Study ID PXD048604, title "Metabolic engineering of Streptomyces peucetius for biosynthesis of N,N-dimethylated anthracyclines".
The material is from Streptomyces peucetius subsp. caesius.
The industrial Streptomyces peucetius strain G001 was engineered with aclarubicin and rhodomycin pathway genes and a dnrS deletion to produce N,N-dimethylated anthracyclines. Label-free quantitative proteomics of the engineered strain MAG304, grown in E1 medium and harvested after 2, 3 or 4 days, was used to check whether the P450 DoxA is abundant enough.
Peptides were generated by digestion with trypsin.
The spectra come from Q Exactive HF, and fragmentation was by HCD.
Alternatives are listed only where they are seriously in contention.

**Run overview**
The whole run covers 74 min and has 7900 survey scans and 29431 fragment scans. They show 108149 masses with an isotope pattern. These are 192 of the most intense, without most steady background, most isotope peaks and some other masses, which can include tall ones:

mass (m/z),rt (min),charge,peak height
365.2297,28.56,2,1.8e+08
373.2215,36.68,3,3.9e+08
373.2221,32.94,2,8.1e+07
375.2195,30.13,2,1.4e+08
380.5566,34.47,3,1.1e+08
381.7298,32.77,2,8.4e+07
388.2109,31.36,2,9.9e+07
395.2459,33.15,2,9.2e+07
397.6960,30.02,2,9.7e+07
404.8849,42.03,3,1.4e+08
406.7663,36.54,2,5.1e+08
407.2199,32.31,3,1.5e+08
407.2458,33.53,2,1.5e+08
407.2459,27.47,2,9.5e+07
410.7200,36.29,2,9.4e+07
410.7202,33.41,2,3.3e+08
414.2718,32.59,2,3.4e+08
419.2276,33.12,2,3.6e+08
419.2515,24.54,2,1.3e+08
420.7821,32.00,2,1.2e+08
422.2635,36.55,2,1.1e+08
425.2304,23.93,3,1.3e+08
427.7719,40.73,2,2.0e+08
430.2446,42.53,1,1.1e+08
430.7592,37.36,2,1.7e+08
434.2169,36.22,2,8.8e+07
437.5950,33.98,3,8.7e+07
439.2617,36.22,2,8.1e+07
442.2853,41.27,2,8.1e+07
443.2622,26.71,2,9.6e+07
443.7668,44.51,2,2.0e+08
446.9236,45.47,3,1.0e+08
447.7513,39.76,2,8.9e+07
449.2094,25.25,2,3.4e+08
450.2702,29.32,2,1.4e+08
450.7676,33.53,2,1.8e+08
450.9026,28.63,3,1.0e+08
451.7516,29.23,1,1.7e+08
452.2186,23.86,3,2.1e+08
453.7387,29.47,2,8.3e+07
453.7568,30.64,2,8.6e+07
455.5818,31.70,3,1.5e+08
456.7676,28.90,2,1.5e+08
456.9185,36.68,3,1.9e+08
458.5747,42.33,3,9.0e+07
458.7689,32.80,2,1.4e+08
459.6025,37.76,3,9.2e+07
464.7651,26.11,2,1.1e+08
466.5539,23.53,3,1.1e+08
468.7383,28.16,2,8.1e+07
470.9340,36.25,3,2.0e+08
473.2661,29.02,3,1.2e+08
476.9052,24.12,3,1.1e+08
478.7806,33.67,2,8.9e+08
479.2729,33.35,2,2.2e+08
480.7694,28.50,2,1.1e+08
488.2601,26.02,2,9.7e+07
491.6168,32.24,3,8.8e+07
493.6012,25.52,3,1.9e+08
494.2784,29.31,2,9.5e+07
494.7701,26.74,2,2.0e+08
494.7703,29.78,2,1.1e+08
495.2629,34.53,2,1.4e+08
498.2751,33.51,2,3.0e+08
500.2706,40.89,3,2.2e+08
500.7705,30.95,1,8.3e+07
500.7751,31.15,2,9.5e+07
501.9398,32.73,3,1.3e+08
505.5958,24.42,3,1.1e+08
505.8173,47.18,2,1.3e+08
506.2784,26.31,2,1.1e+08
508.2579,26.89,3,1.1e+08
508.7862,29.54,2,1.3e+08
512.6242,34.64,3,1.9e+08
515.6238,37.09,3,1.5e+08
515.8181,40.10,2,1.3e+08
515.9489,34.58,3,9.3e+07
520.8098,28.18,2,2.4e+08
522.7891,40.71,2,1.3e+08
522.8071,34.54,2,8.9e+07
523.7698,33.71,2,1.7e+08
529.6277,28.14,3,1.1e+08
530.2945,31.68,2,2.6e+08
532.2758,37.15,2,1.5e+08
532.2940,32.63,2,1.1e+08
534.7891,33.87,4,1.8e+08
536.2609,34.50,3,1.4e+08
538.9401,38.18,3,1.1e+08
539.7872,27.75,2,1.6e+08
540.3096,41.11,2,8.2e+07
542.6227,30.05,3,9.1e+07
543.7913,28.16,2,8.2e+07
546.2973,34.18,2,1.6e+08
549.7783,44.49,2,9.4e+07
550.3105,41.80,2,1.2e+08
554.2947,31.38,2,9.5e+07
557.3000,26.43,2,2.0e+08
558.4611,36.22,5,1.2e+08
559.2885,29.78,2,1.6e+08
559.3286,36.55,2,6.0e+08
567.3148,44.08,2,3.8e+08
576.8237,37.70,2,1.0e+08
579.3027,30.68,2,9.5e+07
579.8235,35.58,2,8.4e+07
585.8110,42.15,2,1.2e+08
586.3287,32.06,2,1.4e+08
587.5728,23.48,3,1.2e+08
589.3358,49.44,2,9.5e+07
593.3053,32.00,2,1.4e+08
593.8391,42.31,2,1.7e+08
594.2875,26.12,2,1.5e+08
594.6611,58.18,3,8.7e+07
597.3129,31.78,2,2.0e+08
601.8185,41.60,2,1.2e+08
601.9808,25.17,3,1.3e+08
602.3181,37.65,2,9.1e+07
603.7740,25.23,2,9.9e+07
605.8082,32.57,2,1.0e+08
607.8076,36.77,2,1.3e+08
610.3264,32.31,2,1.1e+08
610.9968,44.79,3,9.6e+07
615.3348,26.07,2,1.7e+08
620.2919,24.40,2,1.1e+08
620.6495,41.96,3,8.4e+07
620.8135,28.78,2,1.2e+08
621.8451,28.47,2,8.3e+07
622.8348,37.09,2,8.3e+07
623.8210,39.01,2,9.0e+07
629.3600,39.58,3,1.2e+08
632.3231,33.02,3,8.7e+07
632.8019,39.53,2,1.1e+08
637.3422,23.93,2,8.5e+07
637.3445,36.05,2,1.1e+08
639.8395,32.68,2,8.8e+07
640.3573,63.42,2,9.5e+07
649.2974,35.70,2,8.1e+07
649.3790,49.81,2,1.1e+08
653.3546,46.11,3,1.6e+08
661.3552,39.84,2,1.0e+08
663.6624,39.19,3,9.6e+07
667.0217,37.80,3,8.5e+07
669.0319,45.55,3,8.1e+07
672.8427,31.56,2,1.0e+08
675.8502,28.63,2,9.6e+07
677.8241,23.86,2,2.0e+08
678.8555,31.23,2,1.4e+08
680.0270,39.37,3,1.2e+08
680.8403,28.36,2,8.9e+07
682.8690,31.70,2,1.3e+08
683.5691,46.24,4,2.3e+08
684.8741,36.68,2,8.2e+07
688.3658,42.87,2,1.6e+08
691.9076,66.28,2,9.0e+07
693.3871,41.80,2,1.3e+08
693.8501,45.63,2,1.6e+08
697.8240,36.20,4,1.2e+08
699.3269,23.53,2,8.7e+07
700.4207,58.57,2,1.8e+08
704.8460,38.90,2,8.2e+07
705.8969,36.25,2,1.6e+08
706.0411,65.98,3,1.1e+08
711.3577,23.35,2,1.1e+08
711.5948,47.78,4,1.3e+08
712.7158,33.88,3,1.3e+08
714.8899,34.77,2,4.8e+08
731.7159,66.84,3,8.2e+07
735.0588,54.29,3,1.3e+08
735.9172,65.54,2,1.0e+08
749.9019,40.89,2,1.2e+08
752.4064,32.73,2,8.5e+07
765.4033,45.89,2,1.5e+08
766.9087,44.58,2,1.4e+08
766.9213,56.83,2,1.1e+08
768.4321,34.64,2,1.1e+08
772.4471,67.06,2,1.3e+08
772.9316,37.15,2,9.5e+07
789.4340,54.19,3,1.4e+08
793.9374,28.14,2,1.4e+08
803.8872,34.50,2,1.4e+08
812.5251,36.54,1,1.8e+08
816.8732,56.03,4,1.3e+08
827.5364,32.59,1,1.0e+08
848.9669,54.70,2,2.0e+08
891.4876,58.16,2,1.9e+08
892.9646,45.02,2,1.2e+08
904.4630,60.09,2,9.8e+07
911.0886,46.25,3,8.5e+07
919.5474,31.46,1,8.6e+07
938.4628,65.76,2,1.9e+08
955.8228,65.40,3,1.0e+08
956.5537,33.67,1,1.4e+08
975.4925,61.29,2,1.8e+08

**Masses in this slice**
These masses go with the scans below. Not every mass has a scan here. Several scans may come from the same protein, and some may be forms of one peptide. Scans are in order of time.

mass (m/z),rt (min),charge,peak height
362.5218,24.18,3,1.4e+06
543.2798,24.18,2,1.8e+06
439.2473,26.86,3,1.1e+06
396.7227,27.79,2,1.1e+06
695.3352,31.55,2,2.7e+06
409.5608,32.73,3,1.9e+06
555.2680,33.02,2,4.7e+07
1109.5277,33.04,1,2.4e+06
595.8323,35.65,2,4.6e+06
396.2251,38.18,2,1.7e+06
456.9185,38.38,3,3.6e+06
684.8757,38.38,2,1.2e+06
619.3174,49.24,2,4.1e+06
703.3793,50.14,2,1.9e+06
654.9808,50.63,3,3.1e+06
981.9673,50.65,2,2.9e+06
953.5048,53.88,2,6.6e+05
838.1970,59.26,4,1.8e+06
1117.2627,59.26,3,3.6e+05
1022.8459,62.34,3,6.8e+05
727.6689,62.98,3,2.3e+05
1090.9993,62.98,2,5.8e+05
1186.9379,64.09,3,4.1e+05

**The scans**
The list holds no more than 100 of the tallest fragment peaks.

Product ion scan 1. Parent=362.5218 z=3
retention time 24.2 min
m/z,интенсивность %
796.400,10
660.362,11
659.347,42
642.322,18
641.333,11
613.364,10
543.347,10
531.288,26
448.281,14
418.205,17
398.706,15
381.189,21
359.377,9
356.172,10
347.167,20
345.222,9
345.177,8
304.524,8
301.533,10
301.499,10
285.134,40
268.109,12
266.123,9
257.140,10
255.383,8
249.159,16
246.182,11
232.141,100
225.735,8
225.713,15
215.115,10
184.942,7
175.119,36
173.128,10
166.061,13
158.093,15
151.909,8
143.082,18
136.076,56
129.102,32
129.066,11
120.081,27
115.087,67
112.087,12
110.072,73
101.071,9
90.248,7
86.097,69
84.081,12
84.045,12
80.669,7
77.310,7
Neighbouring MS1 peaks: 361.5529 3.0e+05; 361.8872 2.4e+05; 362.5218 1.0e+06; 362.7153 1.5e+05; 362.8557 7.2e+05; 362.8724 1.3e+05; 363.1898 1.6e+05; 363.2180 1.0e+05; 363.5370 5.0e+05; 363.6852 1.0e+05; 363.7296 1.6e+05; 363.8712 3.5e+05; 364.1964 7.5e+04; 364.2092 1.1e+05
What it could be:
#1 AAFHQLADGR (prob. 0.99)
Annotation: 175.119 y1 | 232.141 y2 | 347.167 y3 | 418.205 y4 | 531.288 y5 | 659.347 y6 | 796.400 y7 | 398.706 y7^2+ | 143.082 b2 | 158.093 y1-17 | 215.115 y2-17 | 257.140 y5-18^2+ | 641.333 y6-18 | 642.322 y6-17 | 115.087 a2 | 266.123 int. HQ | 285.134 int. FH | 356.172 int. AFH | 84.045 immonium Q-17 | 86.097 immonium L/I | 101.071 immonium Q | 110.072 immonium H | 112.087 immonium R-17 | 120.081 immonium F

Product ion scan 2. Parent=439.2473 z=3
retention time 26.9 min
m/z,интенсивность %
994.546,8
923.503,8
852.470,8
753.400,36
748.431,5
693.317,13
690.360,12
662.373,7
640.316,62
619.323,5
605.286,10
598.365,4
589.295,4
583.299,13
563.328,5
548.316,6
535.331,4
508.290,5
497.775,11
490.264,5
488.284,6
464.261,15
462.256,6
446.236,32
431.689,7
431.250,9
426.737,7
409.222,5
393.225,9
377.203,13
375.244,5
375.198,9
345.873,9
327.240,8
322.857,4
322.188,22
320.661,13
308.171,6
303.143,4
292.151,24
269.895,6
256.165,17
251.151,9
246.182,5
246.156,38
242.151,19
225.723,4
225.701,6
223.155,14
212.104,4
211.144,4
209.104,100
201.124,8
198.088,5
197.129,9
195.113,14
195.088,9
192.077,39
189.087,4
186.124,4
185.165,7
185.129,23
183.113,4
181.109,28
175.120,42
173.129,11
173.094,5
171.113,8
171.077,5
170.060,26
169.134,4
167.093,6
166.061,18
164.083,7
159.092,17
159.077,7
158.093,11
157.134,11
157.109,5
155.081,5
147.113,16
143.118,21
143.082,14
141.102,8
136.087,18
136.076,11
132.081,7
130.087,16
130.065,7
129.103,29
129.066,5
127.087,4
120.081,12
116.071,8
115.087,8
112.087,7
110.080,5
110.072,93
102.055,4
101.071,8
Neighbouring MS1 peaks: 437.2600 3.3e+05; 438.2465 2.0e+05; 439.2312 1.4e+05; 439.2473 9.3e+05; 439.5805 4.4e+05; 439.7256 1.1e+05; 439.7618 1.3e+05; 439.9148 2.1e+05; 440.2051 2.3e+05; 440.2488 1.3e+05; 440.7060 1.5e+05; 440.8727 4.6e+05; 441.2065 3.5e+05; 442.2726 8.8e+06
What it could be:
#1 AHIAAVLGHAEAR (prob. 0.99)
Annotation: 175.120 y1 | 246.156 y2 | 375.198 y3 | 446.236 y4 | 583.299 y5 | 292.151 y5^2+ | 640.316 y6 | 320.661 y6^2+ | 753.400 y7 | 377.203 y7^2+ | 852.470 y8 | 426.737 y8^2+ | 923.503 y9 | 462.256 y9^2+ | 994.546 y10 | 497.775 y10^2+ | 209.104 b2 | 322.188 b3 | 393.225 b4 | 464.261 b5 | 563.328 b6 | 157.109 y1-18 | 158.093 y1-17 | 181.109 a2 | 535.331 a6 | 115.087 int. AA-28 | 143.082 int. AA | 143.118 int. AV-28 | 157.134 int. IA-28 | 167.093 int. GH-28 | 171.113 int. AV | 185.129 int. IA | 195.088 int. GH | 223.155 int. HI-28 | 242.151 int. AAV | 251.151 int. HI | 256.165 int. IAA | 308.171 int. LGH | 102.055 immonium E | 110.072 immonium H | 112.087 immonium R-17

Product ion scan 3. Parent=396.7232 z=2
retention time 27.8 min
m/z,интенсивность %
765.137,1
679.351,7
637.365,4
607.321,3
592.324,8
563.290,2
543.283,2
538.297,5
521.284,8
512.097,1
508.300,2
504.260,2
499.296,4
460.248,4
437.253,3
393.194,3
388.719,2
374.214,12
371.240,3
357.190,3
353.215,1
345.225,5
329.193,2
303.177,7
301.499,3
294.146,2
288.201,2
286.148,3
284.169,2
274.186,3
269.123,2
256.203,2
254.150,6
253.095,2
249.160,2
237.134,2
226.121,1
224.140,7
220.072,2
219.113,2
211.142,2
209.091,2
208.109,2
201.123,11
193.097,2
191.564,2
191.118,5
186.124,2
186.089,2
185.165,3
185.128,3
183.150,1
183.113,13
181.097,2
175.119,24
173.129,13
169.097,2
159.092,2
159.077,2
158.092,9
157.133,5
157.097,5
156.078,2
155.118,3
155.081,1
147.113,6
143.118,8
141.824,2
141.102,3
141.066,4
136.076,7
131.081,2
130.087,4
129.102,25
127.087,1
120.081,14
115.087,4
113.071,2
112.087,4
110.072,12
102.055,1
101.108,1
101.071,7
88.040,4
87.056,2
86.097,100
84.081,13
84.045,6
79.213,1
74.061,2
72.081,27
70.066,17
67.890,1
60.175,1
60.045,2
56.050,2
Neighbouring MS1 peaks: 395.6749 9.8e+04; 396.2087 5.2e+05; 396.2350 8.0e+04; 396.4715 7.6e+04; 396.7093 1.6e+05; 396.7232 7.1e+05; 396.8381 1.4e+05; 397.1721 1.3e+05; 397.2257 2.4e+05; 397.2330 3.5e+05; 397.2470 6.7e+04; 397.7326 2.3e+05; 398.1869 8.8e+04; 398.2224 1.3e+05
What it could be:
#1 LSAFAGAR (prob. 0.99)
Annotation: 175.119 y1 | 303.177 y3 | 374.214 y4 | 521.284 y5 | 592.324 y6 | 679.351 y7 | 201.123 b2 | 158.092 y1-17 | 286.148 y3-17 | 357.190 y4-17 | 504.260 y5-17 | 183.113 b2-18 | 254.150 b3-18 | 173.129 a2 | 131.081 int. SA-28 | 141.066 int. SA-18 | 159.077 int. SA | 191.118 int. AF-28 | 219.113 int. AF | 60.045 immonium S | 86.097 immonium L/I | 112.087 immonium R-17 | 120.081 immonium F

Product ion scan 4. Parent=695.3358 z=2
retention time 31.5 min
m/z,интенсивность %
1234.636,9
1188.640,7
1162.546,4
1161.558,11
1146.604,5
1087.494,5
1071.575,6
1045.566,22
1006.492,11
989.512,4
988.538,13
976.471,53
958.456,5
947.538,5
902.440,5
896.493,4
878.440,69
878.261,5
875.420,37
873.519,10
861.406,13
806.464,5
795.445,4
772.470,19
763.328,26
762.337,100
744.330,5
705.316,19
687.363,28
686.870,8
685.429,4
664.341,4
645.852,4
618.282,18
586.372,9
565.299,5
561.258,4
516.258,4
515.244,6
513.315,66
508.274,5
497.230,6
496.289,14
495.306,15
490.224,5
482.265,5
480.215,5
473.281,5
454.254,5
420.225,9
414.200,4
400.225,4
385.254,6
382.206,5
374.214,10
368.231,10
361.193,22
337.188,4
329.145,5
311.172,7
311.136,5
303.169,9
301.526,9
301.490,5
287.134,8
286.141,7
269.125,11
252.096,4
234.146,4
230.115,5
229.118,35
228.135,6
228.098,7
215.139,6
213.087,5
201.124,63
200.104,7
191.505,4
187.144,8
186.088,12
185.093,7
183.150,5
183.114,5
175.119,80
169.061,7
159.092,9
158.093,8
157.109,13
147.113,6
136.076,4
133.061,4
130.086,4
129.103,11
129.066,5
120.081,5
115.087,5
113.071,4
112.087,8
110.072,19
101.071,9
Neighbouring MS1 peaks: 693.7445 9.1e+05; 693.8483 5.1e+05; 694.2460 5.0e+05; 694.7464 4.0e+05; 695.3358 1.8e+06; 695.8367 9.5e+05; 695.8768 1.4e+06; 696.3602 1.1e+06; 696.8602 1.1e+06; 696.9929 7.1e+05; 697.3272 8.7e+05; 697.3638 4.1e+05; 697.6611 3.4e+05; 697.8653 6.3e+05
What it could be:
#1 DLGQTLGSGAEADR (prob. 0.99)
Annotation: 175.119 y1 | 490.224 y4 | 561.258 y5 | 618.282 y6 | 705.316 y7 | 762.337 y8 | 875.420 y9 | 976.471 y10 | 1161.558 y12 | 229.118 b2 | 286.141 b3 | 414.200 b4 | 515.244 b5 | 157.109 y1-18 | 158.093 y1-17 | 744.330 y8-18 | 958.456 y10-18 | 1087.494 y11-17 | 497.230 b5-18 | 201.124 a2 | 269.125 int. GQT-18 | 287.134 int. GQT | 329.145 int. GAEA | 101.071 immonium Q | 112.087 immonium R-17

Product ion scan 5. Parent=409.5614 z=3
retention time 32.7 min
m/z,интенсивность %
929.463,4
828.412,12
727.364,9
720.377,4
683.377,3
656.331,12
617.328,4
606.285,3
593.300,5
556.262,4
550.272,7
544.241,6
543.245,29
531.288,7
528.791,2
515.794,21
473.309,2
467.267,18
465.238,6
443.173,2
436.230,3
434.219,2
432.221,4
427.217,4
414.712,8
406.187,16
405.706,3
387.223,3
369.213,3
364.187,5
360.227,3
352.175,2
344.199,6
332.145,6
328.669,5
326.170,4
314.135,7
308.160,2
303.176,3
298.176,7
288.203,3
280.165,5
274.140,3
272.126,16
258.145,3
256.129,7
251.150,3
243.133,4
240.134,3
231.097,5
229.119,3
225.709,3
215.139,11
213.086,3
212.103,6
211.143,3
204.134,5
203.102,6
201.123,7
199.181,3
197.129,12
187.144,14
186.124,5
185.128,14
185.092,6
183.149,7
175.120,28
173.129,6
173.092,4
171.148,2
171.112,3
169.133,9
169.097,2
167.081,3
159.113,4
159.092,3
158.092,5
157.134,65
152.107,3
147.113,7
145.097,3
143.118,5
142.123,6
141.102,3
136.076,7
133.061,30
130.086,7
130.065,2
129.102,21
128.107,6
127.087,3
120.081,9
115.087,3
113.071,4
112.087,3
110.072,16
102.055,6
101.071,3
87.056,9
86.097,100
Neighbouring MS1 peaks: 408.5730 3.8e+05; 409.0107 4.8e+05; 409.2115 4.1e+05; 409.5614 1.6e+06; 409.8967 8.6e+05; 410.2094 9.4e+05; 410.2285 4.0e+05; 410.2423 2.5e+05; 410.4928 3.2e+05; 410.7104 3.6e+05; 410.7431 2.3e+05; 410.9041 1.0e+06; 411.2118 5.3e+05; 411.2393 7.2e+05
What it could be:
#1 AILTTAIHAC(cam)R (prob. 0.99)
Annotation: 175.120 y1 | 406.187 y3 | 543.245 y4 | 272.126 y4^2+ | 656.331 y5 | 328.669 y5^2+ | 727.364 y6 | 364.187 y6^2+ | 828.412 y7 | 414.712 y7^2+ | 929.463 y8 | 465.238 y8^2+ | 185.128 b2 | 158.092 y1-17 | 405.706 y7-18^2+ | 157.134 a2 | 145.097 int. TA-28 | 173.092 int. TA | 185.092 int. TT-18 | 187.144 int. LT-28 | 197.129 int. LT-18 | 203.102 int. TT | 215.139 int. LT | 251.150 int. IH | 256.129 int. TTA-18 | 274.140 int. TTA | 387.223 int. LTTA | 86.097 immonium L/I | 110.072 immonium H | 112.087 immonium R-17

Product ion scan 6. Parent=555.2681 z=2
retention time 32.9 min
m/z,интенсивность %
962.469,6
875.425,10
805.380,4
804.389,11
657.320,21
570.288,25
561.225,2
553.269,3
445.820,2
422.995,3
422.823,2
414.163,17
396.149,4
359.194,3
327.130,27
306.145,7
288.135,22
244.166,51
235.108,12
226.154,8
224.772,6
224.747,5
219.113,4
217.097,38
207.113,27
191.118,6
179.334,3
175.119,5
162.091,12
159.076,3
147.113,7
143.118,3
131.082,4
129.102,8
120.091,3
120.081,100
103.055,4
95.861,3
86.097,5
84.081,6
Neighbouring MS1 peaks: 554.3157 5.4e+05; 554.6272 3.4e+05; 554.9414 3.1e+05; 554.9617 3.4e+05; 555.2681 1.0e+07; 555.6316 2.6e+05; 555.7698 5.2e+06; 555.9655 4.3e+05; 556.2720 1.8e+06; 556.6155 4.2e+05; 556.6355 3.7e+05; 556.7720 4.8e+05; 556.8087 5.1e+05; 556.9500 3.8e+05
What it could be:
#1 FSAFSPNDPK (prob. 0.99)
Annotation: 147.113 y1 | 244.166 y2 | 359.194 y3 | 570.288 y5 | 657.320 y6 | 804.389 y7 | 875.425 y8 | 235.108 b2 | 306.145 b3 | 129.102 y1-18 | 226.154 y2-18 | 217.097 b2-18 | 288.135 b3-18 | 207.113 a2 | 131.082 int. SA-28 | 159.076 int. SA | 191.118 int. AF-28 | 219.113 int. AF | 327.130 int. PND | 414.163 int. SPND | 84.081 immonium K-17 | 120.081 immonium F

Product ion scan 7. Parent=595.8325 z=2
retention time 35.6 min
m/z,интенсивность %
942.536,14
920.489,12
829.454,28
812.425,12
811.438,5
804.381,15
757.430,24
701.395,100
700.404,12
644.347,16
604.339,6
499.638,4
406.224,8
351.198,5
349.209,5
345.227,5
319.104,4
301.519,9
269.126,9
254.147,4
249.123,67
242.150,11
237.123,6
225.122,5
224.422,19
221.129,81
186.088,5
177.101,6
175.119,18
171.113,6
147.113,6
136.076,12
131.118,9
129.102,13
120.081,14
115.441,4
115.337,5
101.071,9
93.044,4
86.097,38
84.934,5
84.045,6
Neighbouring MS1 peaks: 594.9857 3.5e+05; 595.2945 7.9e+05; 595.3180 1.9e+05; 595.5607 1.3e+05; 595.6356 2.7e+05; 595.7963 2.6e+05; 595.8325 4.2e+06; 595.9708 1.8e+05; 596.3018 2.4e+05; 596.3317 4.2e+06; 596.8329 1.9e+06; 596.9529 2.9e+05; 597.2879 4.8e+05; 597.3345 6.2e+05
What it could be:
#1 TFIQPSQTIR (prob. 0.99)
Annotation: 175.119 y1 | 604.339 y5 | 701.395 y6 | 351.198 y6^2+ | 829.454 y7 | 942.536 y8 | 249.123 b2 | 811.438 y7-18 | 812.425 y7-17 | 406.224 y7-18^2+ | 221.129 a2 | 242.150 int. IQ | 84.045 immonium Q-17 | 86.097 immonium L/I | 101.071 immonium Q | 120.081 immonium F

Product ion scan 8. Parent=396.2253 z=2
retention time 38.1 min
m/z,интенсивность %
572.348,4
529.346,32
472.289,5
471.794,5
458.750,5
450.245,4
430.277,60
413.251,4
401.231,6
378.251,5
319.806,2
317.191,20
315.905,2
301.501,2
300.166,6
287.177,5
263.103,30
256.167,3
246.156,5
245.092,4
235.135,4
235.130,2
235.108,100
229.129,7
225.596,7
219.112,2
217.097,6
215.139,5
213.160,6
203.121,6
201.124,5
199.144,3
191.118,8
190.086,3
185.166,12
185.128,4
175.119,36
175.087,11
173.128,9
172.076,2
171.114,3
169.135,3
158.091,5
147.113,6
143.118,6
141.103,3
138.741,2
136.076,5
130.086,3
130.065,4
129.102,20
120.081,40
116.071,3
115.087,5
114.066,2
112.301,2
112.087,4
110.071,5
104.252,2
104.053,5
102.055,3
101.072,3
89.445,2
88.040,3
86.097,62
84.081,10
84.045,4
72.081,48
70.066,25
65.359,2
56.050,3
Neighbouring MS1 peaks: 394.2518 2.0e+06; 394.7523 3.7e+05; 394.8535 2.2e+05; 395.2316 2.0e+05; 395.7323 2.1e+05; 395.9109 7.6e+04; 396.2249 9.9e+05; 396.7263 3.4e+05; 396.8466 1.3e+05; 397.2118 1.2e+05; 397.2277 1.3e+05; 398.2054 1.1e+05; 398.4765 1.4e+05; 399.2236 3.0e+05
What it could be:
#1 DFVLAAR (prob. 0.99)
Annotation: 175.119 y1 | 246.156 y2 | 317.191 y3 | 430.277 y4 | 529.346 y5 | 263.103 b2 | 158.091 y1-17 | 229.129 y2-17 | 300.166 y3-17 | 413.251 y4-17 | 245.092 b2-18 | 88.040 a1 | 235.108 a2 | 185.128 int. LA | 185.166 int. VL-28 | 213.160 int. VL | 256.167 int. LAA | 72.081 immonium V | 86.097 immonium L/I | 112.087 immonium R-17 | 120.081 immonium F

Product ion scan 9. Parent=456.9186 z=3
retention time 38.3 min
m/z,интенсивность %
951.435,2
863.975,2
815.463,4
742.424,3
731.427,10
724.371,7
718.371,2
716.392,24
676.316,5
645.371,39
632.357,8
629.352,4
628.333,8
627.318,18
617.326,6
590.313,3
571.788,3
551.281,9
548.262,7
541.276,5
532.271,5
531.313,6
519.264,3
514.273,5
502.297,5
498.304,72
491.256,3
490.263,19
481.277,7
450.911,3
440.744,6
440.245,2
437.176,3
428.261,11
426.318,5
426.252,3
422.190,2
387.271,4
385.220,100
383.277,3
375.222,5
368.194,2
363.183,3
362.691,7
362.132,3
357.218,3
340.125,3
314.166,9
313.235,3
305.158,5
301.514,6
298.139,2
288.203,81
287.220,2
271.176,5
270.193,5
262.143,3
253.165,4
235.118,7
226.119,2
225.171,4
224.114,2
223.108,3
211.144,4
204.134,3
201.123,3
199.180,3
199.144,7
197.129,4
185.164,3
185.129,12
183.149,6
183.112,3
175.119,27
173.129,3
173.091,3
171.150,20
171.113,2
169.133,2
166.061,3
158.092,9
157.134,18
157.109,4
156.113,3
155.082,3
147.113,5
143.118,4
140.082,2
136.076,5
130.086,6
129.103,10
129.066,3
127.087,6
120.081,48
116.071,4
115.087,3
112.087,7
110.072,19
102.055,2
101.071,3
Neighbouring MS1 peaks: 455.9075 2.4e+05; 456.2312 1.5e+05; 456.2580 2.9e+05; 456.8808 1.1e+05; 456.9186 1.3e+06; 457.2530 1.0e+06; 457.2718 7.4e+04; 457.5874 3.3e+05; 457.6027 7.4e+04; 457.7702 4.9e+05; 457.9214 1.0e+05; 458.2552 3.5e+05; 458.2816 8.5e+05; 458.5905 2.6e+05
What it could be:
#1 RILDFPHSDLR (prob. 0.99)
Annotation: 175.119 y1 | 288.203 y2 | 490.263 y4 | 627.318 y5 | 314.166 y5^2+ | 724.371 y6 | 362.691 y6^2+ | 270.193 b2 | 383.277 b3 | 498.304 b4 | 645.371 b5 | 742.424 b6 | 440.245 b7^2+ | 541.276 b9^2+ | 157.109 y1-18 | 158.092 y1-17 | 271.176 y2-17 | 385.220 y3-18 | 305.158 y5-18^2+ | 253.165 b2-17 | 127.087 b2-17^2+ | 481.277 b4-17 | 532.271 b9-18^2+ | 450.911 precursor-18^3+ | 235.118 int. PH | 340.125 int. HSD | 437.176 int. PHSD | 110.072 immonium H | 112.087 immonium R-17 | 120.081 immonium F

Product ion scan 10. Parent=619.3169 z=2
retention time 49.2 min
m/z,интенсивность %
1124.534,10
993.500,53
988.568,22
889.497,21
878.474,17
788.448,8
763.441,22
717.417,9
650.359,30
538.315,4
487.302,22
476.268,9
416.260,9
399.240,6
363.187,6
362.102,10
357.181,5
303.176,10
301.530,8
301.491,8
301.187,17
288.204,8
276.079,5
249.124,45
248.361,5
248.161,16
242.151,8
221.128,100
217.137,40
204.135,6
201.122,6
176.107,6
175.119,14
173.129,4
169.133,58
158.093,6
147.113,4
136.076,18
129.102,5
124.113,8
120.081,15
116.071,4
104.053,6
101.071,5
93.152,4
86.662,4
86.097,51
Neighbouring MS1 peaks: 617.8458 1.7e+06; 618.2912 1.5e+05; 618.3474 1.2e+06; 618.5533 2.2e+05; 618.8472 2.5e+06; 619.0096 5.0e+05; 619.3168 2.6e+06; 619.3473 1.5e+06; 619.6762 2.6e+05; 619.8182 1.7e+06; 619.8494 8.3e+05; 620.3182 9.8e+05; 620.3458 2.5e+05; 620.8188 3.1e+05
What it could be:
#1 IMDDLYALGAR (prob. 0.99)
Annotation: 175.119 y1 | 303.176 y3 | 416.260 y4 | 487.302 y5 | 650.359 y6 | 763.441 y7 | 878.474 y8 | 993.500 y9 | 1124.534 y10 | 158.093 y1-17 | 399.240 y4-17 | 217.137 a2 | 242.151 int. ALG | 362.102 int. MDD | 86.097 immonium L/I | 104.053 immonium M | 136.076 immonium Y
Probable co-eluting peptide: TFVTALQLDTK (2+), giving 147.113 y1 | 248.161 y2 | 249.124 b2 | 363.187 y3 | 476.268 y4 | 788.448 y7 | 889.497 y8 | 988.568 y9

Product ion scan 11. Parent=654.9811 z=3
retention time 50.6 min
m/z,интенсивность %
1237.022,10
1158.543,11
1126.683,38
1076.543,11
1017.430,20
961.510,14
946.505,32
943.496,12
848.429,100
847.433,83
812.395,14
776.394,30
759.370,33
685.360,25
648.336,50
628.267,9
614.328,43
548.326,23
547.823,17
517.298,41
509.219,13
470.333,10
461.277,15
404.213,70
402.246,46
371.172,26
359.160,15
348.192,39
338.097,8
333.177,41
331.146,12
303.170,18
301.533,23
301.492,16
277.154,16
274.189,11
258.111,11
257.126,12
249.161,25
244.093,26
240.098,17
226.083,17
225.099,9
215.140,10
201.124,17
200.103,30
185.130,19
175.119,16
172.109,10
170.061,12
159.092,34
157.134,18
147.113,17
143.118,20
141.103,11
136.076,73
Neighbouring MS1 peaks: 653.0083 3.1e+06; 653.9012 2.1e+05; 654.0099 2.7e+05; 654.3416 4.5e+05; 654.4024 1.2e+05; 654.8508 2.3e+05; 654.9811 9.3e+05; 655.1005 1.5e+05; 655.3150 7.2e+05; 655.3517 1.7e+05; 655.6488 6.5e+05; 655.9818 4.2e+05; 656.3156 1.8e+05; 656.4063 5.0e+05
What it could be:
#1 WTTEQQNEVAQMIAGEK (prob. 0.99)
Annotation: 147.113 y1 | 333.177 y3 | 404.213 y4 | 517.298 y5 | 648.336 y6 | 776.394 y7 | 847.433 y8 | 946.505 y9 | 1017.430 b8 | 759.370 y7-17 | 371.172 b3-18 | 628.267 b5-18 | 240.098 int. AGE-18 | 258.111 int. AGE | 331.146 int. AQM | 159.092 immonium W

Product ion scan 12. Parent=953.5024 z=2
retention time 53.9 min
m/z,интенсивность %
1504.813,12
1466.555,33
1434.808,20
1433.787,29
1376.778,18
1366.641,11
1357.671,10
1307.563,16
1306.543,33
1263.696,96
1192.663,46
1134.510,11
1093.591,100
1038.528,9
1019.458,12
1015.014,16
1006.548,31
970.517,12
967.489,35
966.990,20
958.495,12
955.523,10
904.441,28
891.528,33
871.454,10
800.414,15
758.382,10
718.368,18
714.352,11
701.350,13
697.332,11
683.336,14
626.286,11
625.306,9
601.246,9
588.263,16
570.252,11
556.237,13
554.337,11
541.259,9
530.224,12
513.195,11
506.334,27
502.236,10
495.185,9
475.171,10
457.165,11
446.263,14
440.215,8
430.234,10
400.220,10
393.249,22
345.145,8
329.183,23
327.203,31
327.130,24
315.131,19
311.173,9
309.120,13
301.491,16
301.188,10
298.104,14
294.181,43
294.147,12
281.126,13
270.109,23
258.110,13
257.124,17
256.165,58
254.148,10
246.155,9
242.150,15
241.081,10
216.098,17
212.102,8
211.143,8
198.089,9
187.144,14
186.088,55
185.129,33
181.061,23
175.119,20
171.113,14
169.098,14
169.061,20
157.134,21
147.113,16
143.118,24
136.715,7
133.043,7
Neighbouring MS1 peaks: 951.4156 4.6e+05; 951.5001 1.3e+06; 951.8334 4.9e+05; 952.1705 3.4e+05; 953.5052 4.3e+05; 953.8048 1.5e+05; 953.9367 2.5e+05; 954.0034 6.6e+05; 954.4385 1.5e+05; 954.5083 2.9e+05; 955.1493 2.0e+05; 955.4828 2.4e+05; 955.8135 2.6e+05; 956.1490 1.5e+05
What it could be:
#1 GQESAGIAVSN(deam)GSQILVFK (prob. 0.99)
Annotation: 147.113 y1 | 294.181 y2 | 393.249 y3 | 506.334 y4 | 891.528 y8 | 1006.548 y9 | 1093.591 y10 | 1192.663 y11 | 1263.696 y12 | 1376.778 y13 | 1433.787 y14 | 186.088 b2 | 315.131 b3 | 530.224 b6 | 714.352 b8 | 169.061 b2-17 | 298.104 b3-17 | 513.195 b6-17 | 626.286 b7-17 | 198.089 int. SAG-18 | 216.098 int. SAG | 242.150 int. AGI | 311.173 int. SQI-18 | 329.183 int. SQI

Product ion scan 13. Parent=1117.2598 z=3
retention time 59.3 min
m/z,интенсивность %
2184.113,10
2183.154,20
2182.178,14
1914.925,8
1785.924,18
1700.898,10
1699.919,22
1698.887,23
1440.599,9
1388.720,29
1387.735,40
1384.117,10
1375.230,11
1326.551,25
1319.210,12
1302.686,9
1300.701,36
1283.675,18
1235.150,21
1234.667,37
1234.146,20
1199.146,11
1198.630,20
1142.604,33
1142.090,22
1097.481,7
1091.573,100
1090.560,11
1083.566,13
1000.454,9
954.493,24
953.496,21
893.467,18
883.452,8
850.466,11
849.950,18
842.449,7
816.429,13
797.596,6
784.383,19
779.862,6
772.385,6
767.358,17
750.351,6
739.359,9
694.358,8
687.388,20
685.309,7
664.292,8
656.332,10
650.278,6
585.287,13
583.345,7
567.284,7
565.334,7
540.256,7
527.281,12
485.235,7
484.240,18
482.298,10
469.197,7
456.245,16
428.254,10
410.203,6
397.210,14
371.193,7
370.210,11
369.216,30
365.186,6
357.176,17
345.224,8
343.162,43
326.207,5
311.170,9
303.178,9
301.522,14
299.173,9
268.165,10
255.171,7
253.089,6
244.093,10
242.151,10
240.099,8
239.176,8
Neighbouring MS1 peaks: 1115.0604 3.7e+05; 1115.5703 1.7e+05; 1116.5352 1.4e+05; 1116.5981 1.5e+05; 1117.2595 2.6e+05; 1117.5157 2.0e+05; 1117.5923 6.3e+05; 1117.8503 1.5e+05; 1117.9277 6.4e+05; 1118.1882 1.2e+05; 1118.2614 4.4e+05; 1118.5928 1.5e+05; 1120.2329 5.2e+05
What it could be:
#1 VENLEQAVALTPGLESPTISPLHHEGWVAVR (prob. 0.99)
Annotation: 345.224 y3 | 687.388 y6 | 816.429 y7 | 953.496 y8 | 1090.560 y9 | 1300.701 y11 | 1387.735 y12 | 694.358 y12^2+ | 1698.887 y15 | 849.950 y15^2+ | 1785.924 y16 | 893.467 y16^2+ | 2182.178 y20 | 1091.573 y20^2+ | 1142.090 y21^2+ | 1198.630 y22^2+ | 1234.146 y23^2+ | 1283.675 y24^2+ | 1319.210 y25^2+ | 343.162 b3 | 456.245 b4 | 585.287 b5 | 784.383 b7 | 883.452 b8 | 954.493 b9 | 1199.146 b23^2+ | 567.284 b5-18 | 767.358 b7-17 | 242.151 int. AVA | 244.093 int. EN | 268.165 int. PGL | 299.173 int. QAV | 357.176 int. ENL | 369.216 int. LTPG | 370.210 int. QAVA | 371.193 int. LEQ | 397.210 int. PGLE | 484.240 int. PGLES | 485.235 int. NLEQ

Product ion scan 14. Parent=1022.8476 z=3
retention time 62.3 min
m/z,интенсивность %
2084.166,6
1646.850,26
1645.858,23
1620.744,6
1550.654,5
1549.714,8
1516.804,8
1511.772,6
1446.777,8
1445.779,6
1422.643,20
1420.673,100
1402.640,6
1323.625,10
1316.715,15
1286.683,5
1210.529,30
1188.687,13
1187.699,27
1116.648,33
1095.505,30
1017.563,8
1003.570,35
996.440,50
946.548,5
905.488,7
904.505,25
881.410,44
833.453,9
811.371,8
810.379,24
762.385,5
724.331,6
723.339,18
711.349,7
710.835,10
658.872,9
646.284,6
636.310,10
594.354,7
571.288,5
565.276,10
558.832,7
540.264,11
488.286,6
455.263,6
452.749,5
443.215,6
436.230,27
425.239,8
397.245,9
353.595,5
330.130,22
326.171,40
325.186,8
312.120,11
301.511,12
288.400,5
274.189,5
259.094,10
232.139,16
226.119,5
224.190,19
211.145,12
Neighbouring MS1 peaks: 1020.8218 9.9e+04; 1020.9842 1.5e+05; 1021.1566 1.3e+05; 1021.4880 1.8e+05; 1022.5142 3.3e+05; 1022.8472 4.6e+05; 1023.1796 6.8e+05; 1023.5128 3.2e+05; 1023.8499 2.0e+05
What it could be:
#1 VAIGNLAHQVLAEEAEPLDVDASSAEGFGR with an M+1 precursor (prob. 0.99)
Annotation: 232.139 y2 | 436.230 y4 | 565.276 y5 | 636.310 y6 | 723.339 y7 | 810.379 y8 | 881.410 y9 | 996.440 y10 | 1095.505 y11 | 1210.529 y12 | 1323.625 y13 | 1420.673 y14 | 710.835 y14^2+ | 1549.714 y15 | 1620.744 y16 | 455.263 b5 | 904.505 b9 | 452.749 b9^2+ | 1003.570 b10 | 1116.648 b11 | 558.832 b11^2+ | 1187.699 b12 | 594.354 b12^2+ | 1316.715 b13 | 658.872 b13^2+ | 1445.779 b14 | 1516.804 b15 | 1645.858 b16 | 1402.640 y14-18 | 211.145 int. PL | 259.094 int. EE | 312.120 int. AEE-18 | 326.171 int. PLD | 330.130 int. AEE | 425.239 int. PLDV | 443.215 int. LAEE | 540.264 int. PLDVD | 1446.777 b14 13C | 1646.850 b16 13C

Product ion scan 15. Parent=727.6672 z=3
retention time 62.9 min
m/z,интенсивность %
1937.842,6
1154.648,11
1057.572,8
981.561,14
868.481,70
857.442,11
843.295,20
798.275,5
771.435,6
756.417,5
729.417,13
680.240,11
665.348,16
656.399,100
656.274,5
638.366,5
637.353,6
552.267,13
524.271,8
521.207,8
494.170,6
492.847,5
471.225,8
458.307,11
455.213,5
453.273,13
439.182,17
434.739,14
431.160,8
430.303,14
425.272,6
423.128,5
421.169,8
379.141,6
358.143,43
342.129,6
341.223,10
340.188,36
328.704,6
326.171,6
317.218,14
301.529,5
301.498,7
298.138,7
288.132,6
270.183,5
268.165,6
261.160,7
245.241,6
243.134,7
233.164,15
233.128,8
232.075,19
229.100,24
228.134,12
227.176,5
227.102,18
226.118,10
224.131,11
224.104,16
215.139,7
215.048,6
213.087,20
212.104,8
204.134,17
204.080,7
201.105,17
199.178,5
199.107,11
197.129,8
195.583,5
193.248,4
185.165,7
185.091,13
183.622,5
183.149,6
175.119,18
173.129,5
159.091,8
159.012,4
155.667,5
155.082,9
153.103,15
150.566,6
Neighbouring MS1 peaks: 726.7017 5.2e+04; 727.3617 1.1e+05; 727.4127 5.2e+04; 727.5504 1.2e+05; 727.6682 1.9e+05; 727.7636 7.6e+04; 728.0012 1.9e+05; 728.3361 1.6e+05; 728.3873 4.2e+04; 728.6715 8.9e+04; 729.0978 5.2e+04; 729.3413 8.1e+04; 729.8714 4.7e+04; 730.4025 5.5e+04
What it could be:
#1 AC(cam)FDGEYPMELPDPELLGK (prob. 0.99)
Annotation: 204.134 y2 | 317.218 y3 | 430.303 y4 | 656.399 y6 | 328.704 y6^2+ | 771.435 y7 | 868.481 y8 | 434.739 y8^2+ | 981.561 y9 | 232.075 b2 | 379.141 b3 | 494.170 b4 | 680.240 b6 | 843.295 b7 | 204.080 a2 | 326.171 int. LPD | 340.188 int. ELP | 342.129 int. DPE | 358.143 int. PME | 439.182 int. PDPE | 453.273 int. PELL | 455.213 int. ELPD | 471.225 int. PMEL | 521.207 int. EYPM | 552.267 int. PDPEL | 665.348 int. PDPELL

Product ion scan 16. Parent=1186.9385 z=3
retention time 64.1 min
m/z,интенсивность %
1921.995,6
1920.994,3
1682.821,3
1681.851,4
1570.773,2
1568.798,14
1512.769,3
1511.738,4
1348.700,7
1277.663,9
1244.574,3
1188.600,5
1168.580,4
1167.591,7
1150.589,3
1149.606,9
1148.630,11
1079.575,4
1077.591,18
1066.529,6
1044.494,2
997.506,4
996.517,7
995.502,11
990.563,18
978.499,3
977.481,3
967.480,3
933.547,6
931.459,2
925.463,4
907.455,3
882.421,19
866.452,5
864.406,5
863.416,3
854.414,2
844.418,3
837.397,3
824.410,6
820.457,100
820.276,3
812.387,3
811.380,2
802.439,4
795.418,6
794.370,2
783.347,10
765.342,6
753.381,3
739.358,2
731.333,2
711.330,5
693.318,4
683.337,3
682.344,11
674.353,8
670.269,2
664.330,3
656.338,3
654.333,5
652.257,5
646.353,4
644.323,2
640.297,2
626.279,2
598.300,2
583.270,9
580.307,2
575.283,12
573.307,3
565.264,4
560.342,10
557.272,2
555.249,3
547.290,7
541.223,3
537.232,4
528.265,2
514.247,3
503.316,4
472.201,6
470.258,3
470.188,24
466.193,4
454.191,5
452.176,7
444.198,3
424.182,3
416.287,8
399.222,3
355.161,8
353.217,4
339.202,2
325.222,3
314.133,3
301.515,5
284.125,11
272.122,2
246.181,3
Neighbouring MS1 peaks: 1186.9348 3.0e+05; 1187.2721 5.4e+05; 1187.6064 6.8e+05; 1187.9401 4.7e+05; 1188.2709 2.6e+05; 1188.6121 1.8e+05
What it could be:
#1 EAPADADLVIATPESGTPAAIGYAEASGIPYGSGLVK (prob. 0.99)
Annotation: 246.181 y2 | 416.287 y4 | 503.316 y5 | 560.342 y6 | 820.457 y8 | 933.547 y9 | 990.563 y10 | 1077.591 y11 | 1148.630 y12 | 1277.663 y13 | 1348.700 y14 | 1568.798 y16 | 1681.851 y17 | 1920.994 y20 | 555.249 b6 | 670.269 b7 | 783.347 b8 | 882.421 b9 | 995.502 b10 | 1066.529 b11 | 1167.591 b12 | 802.439 y8-18 | 466.193 b5-18 | 537.232 b6-18 | 652.257 b7-18 | 765.342 b8-18 | 864.406 b9-18 | 977.481 b10-18 | 272.122 int. AEA | 284.125 int. PAD | 314.133 int. PES | 353.217 int. PAAI | 355.161 int. APAD | 399.222 int. ADLV | 470.188 int. PADAD | 472.201 int. PESGT | 573.307 int. PAAIGY | 575.283 int. PYGSGL | 583.270 int. PADADL | 1921.995 y20 13C

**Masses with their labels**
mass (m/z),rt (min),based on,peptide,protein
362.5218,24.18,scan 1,AAFHQLADGR,-
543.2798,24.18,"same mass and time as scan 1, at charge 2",AAFHQLADGR,-
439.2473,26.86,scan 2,AHIAAVLGHAEAR,-
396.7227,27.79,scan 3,LSAFAGAR,-
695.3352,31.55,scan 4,DLGQTLGSGAEADR,-
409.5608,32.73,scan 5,AILTTAIHAC(cam)R,hisG
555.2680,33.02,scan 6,FSAFSPNDPK,-
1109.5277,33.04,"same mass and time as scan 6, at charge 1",FSAFSPNDPK,-
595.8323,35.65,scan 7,TFIQPSQTIR,purF
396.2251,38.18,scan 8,DFVLAAR,NADH-quinone oxidoreductase subunit C (A0ABY6ICS8)
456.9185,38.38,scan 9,RILDFPHSDLR,-
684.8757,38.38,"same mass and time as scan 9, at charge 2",RILDFPHSDLR,-
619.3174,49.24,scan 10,IMDDLYALGAR,hisG
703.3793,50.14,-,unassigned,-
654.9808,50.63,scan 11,WTTEQQNEVAQMIAGEK,-
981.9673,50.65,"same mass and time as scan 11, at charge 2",WTTEQQNEVAQMIAGEK,-
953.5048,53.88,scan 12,GQESAGIAVSN(deam)GSQILVFK,purF
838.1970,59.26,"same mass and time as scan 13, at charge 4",VENLEQAVALTPGLESPTISPLHHEGWVAVR,hisG
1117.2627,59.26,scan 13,VENLEQAVALTPGLESPTISPLHHEGWVAVR,hisG
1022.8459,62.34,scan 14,VAIGNLAHQVLAEEAEPLDVDASSAEGFGR with an M+1 precursor,-
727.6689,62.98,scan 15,AC(cam)FDGEYPMELPDPELLGK,purF
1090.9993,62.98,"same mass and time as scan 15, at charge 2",AC(cam)FDGEYPMELPDPELLGK,purF
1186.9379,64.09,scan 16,EAPADADLVIATPESGTPAAIGYAEASGIPYGSGLVK,purF

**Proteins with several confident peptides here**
- Scans 5, 10 and 13: 3 peptides of ATP phosphoribosyltransferase (hisG, A0ABY6I4W2). These scans cover residues 219-249 and 260-281 of its 282 residues.
- Scans 7, 12, 15 and 16: 4 peptides of Amidophosphoribosyltransferase (purF, A0ABY6IAY2). These scans cover residues 50-68, 301-337, 344-353 and 467-485 of its 505 residues.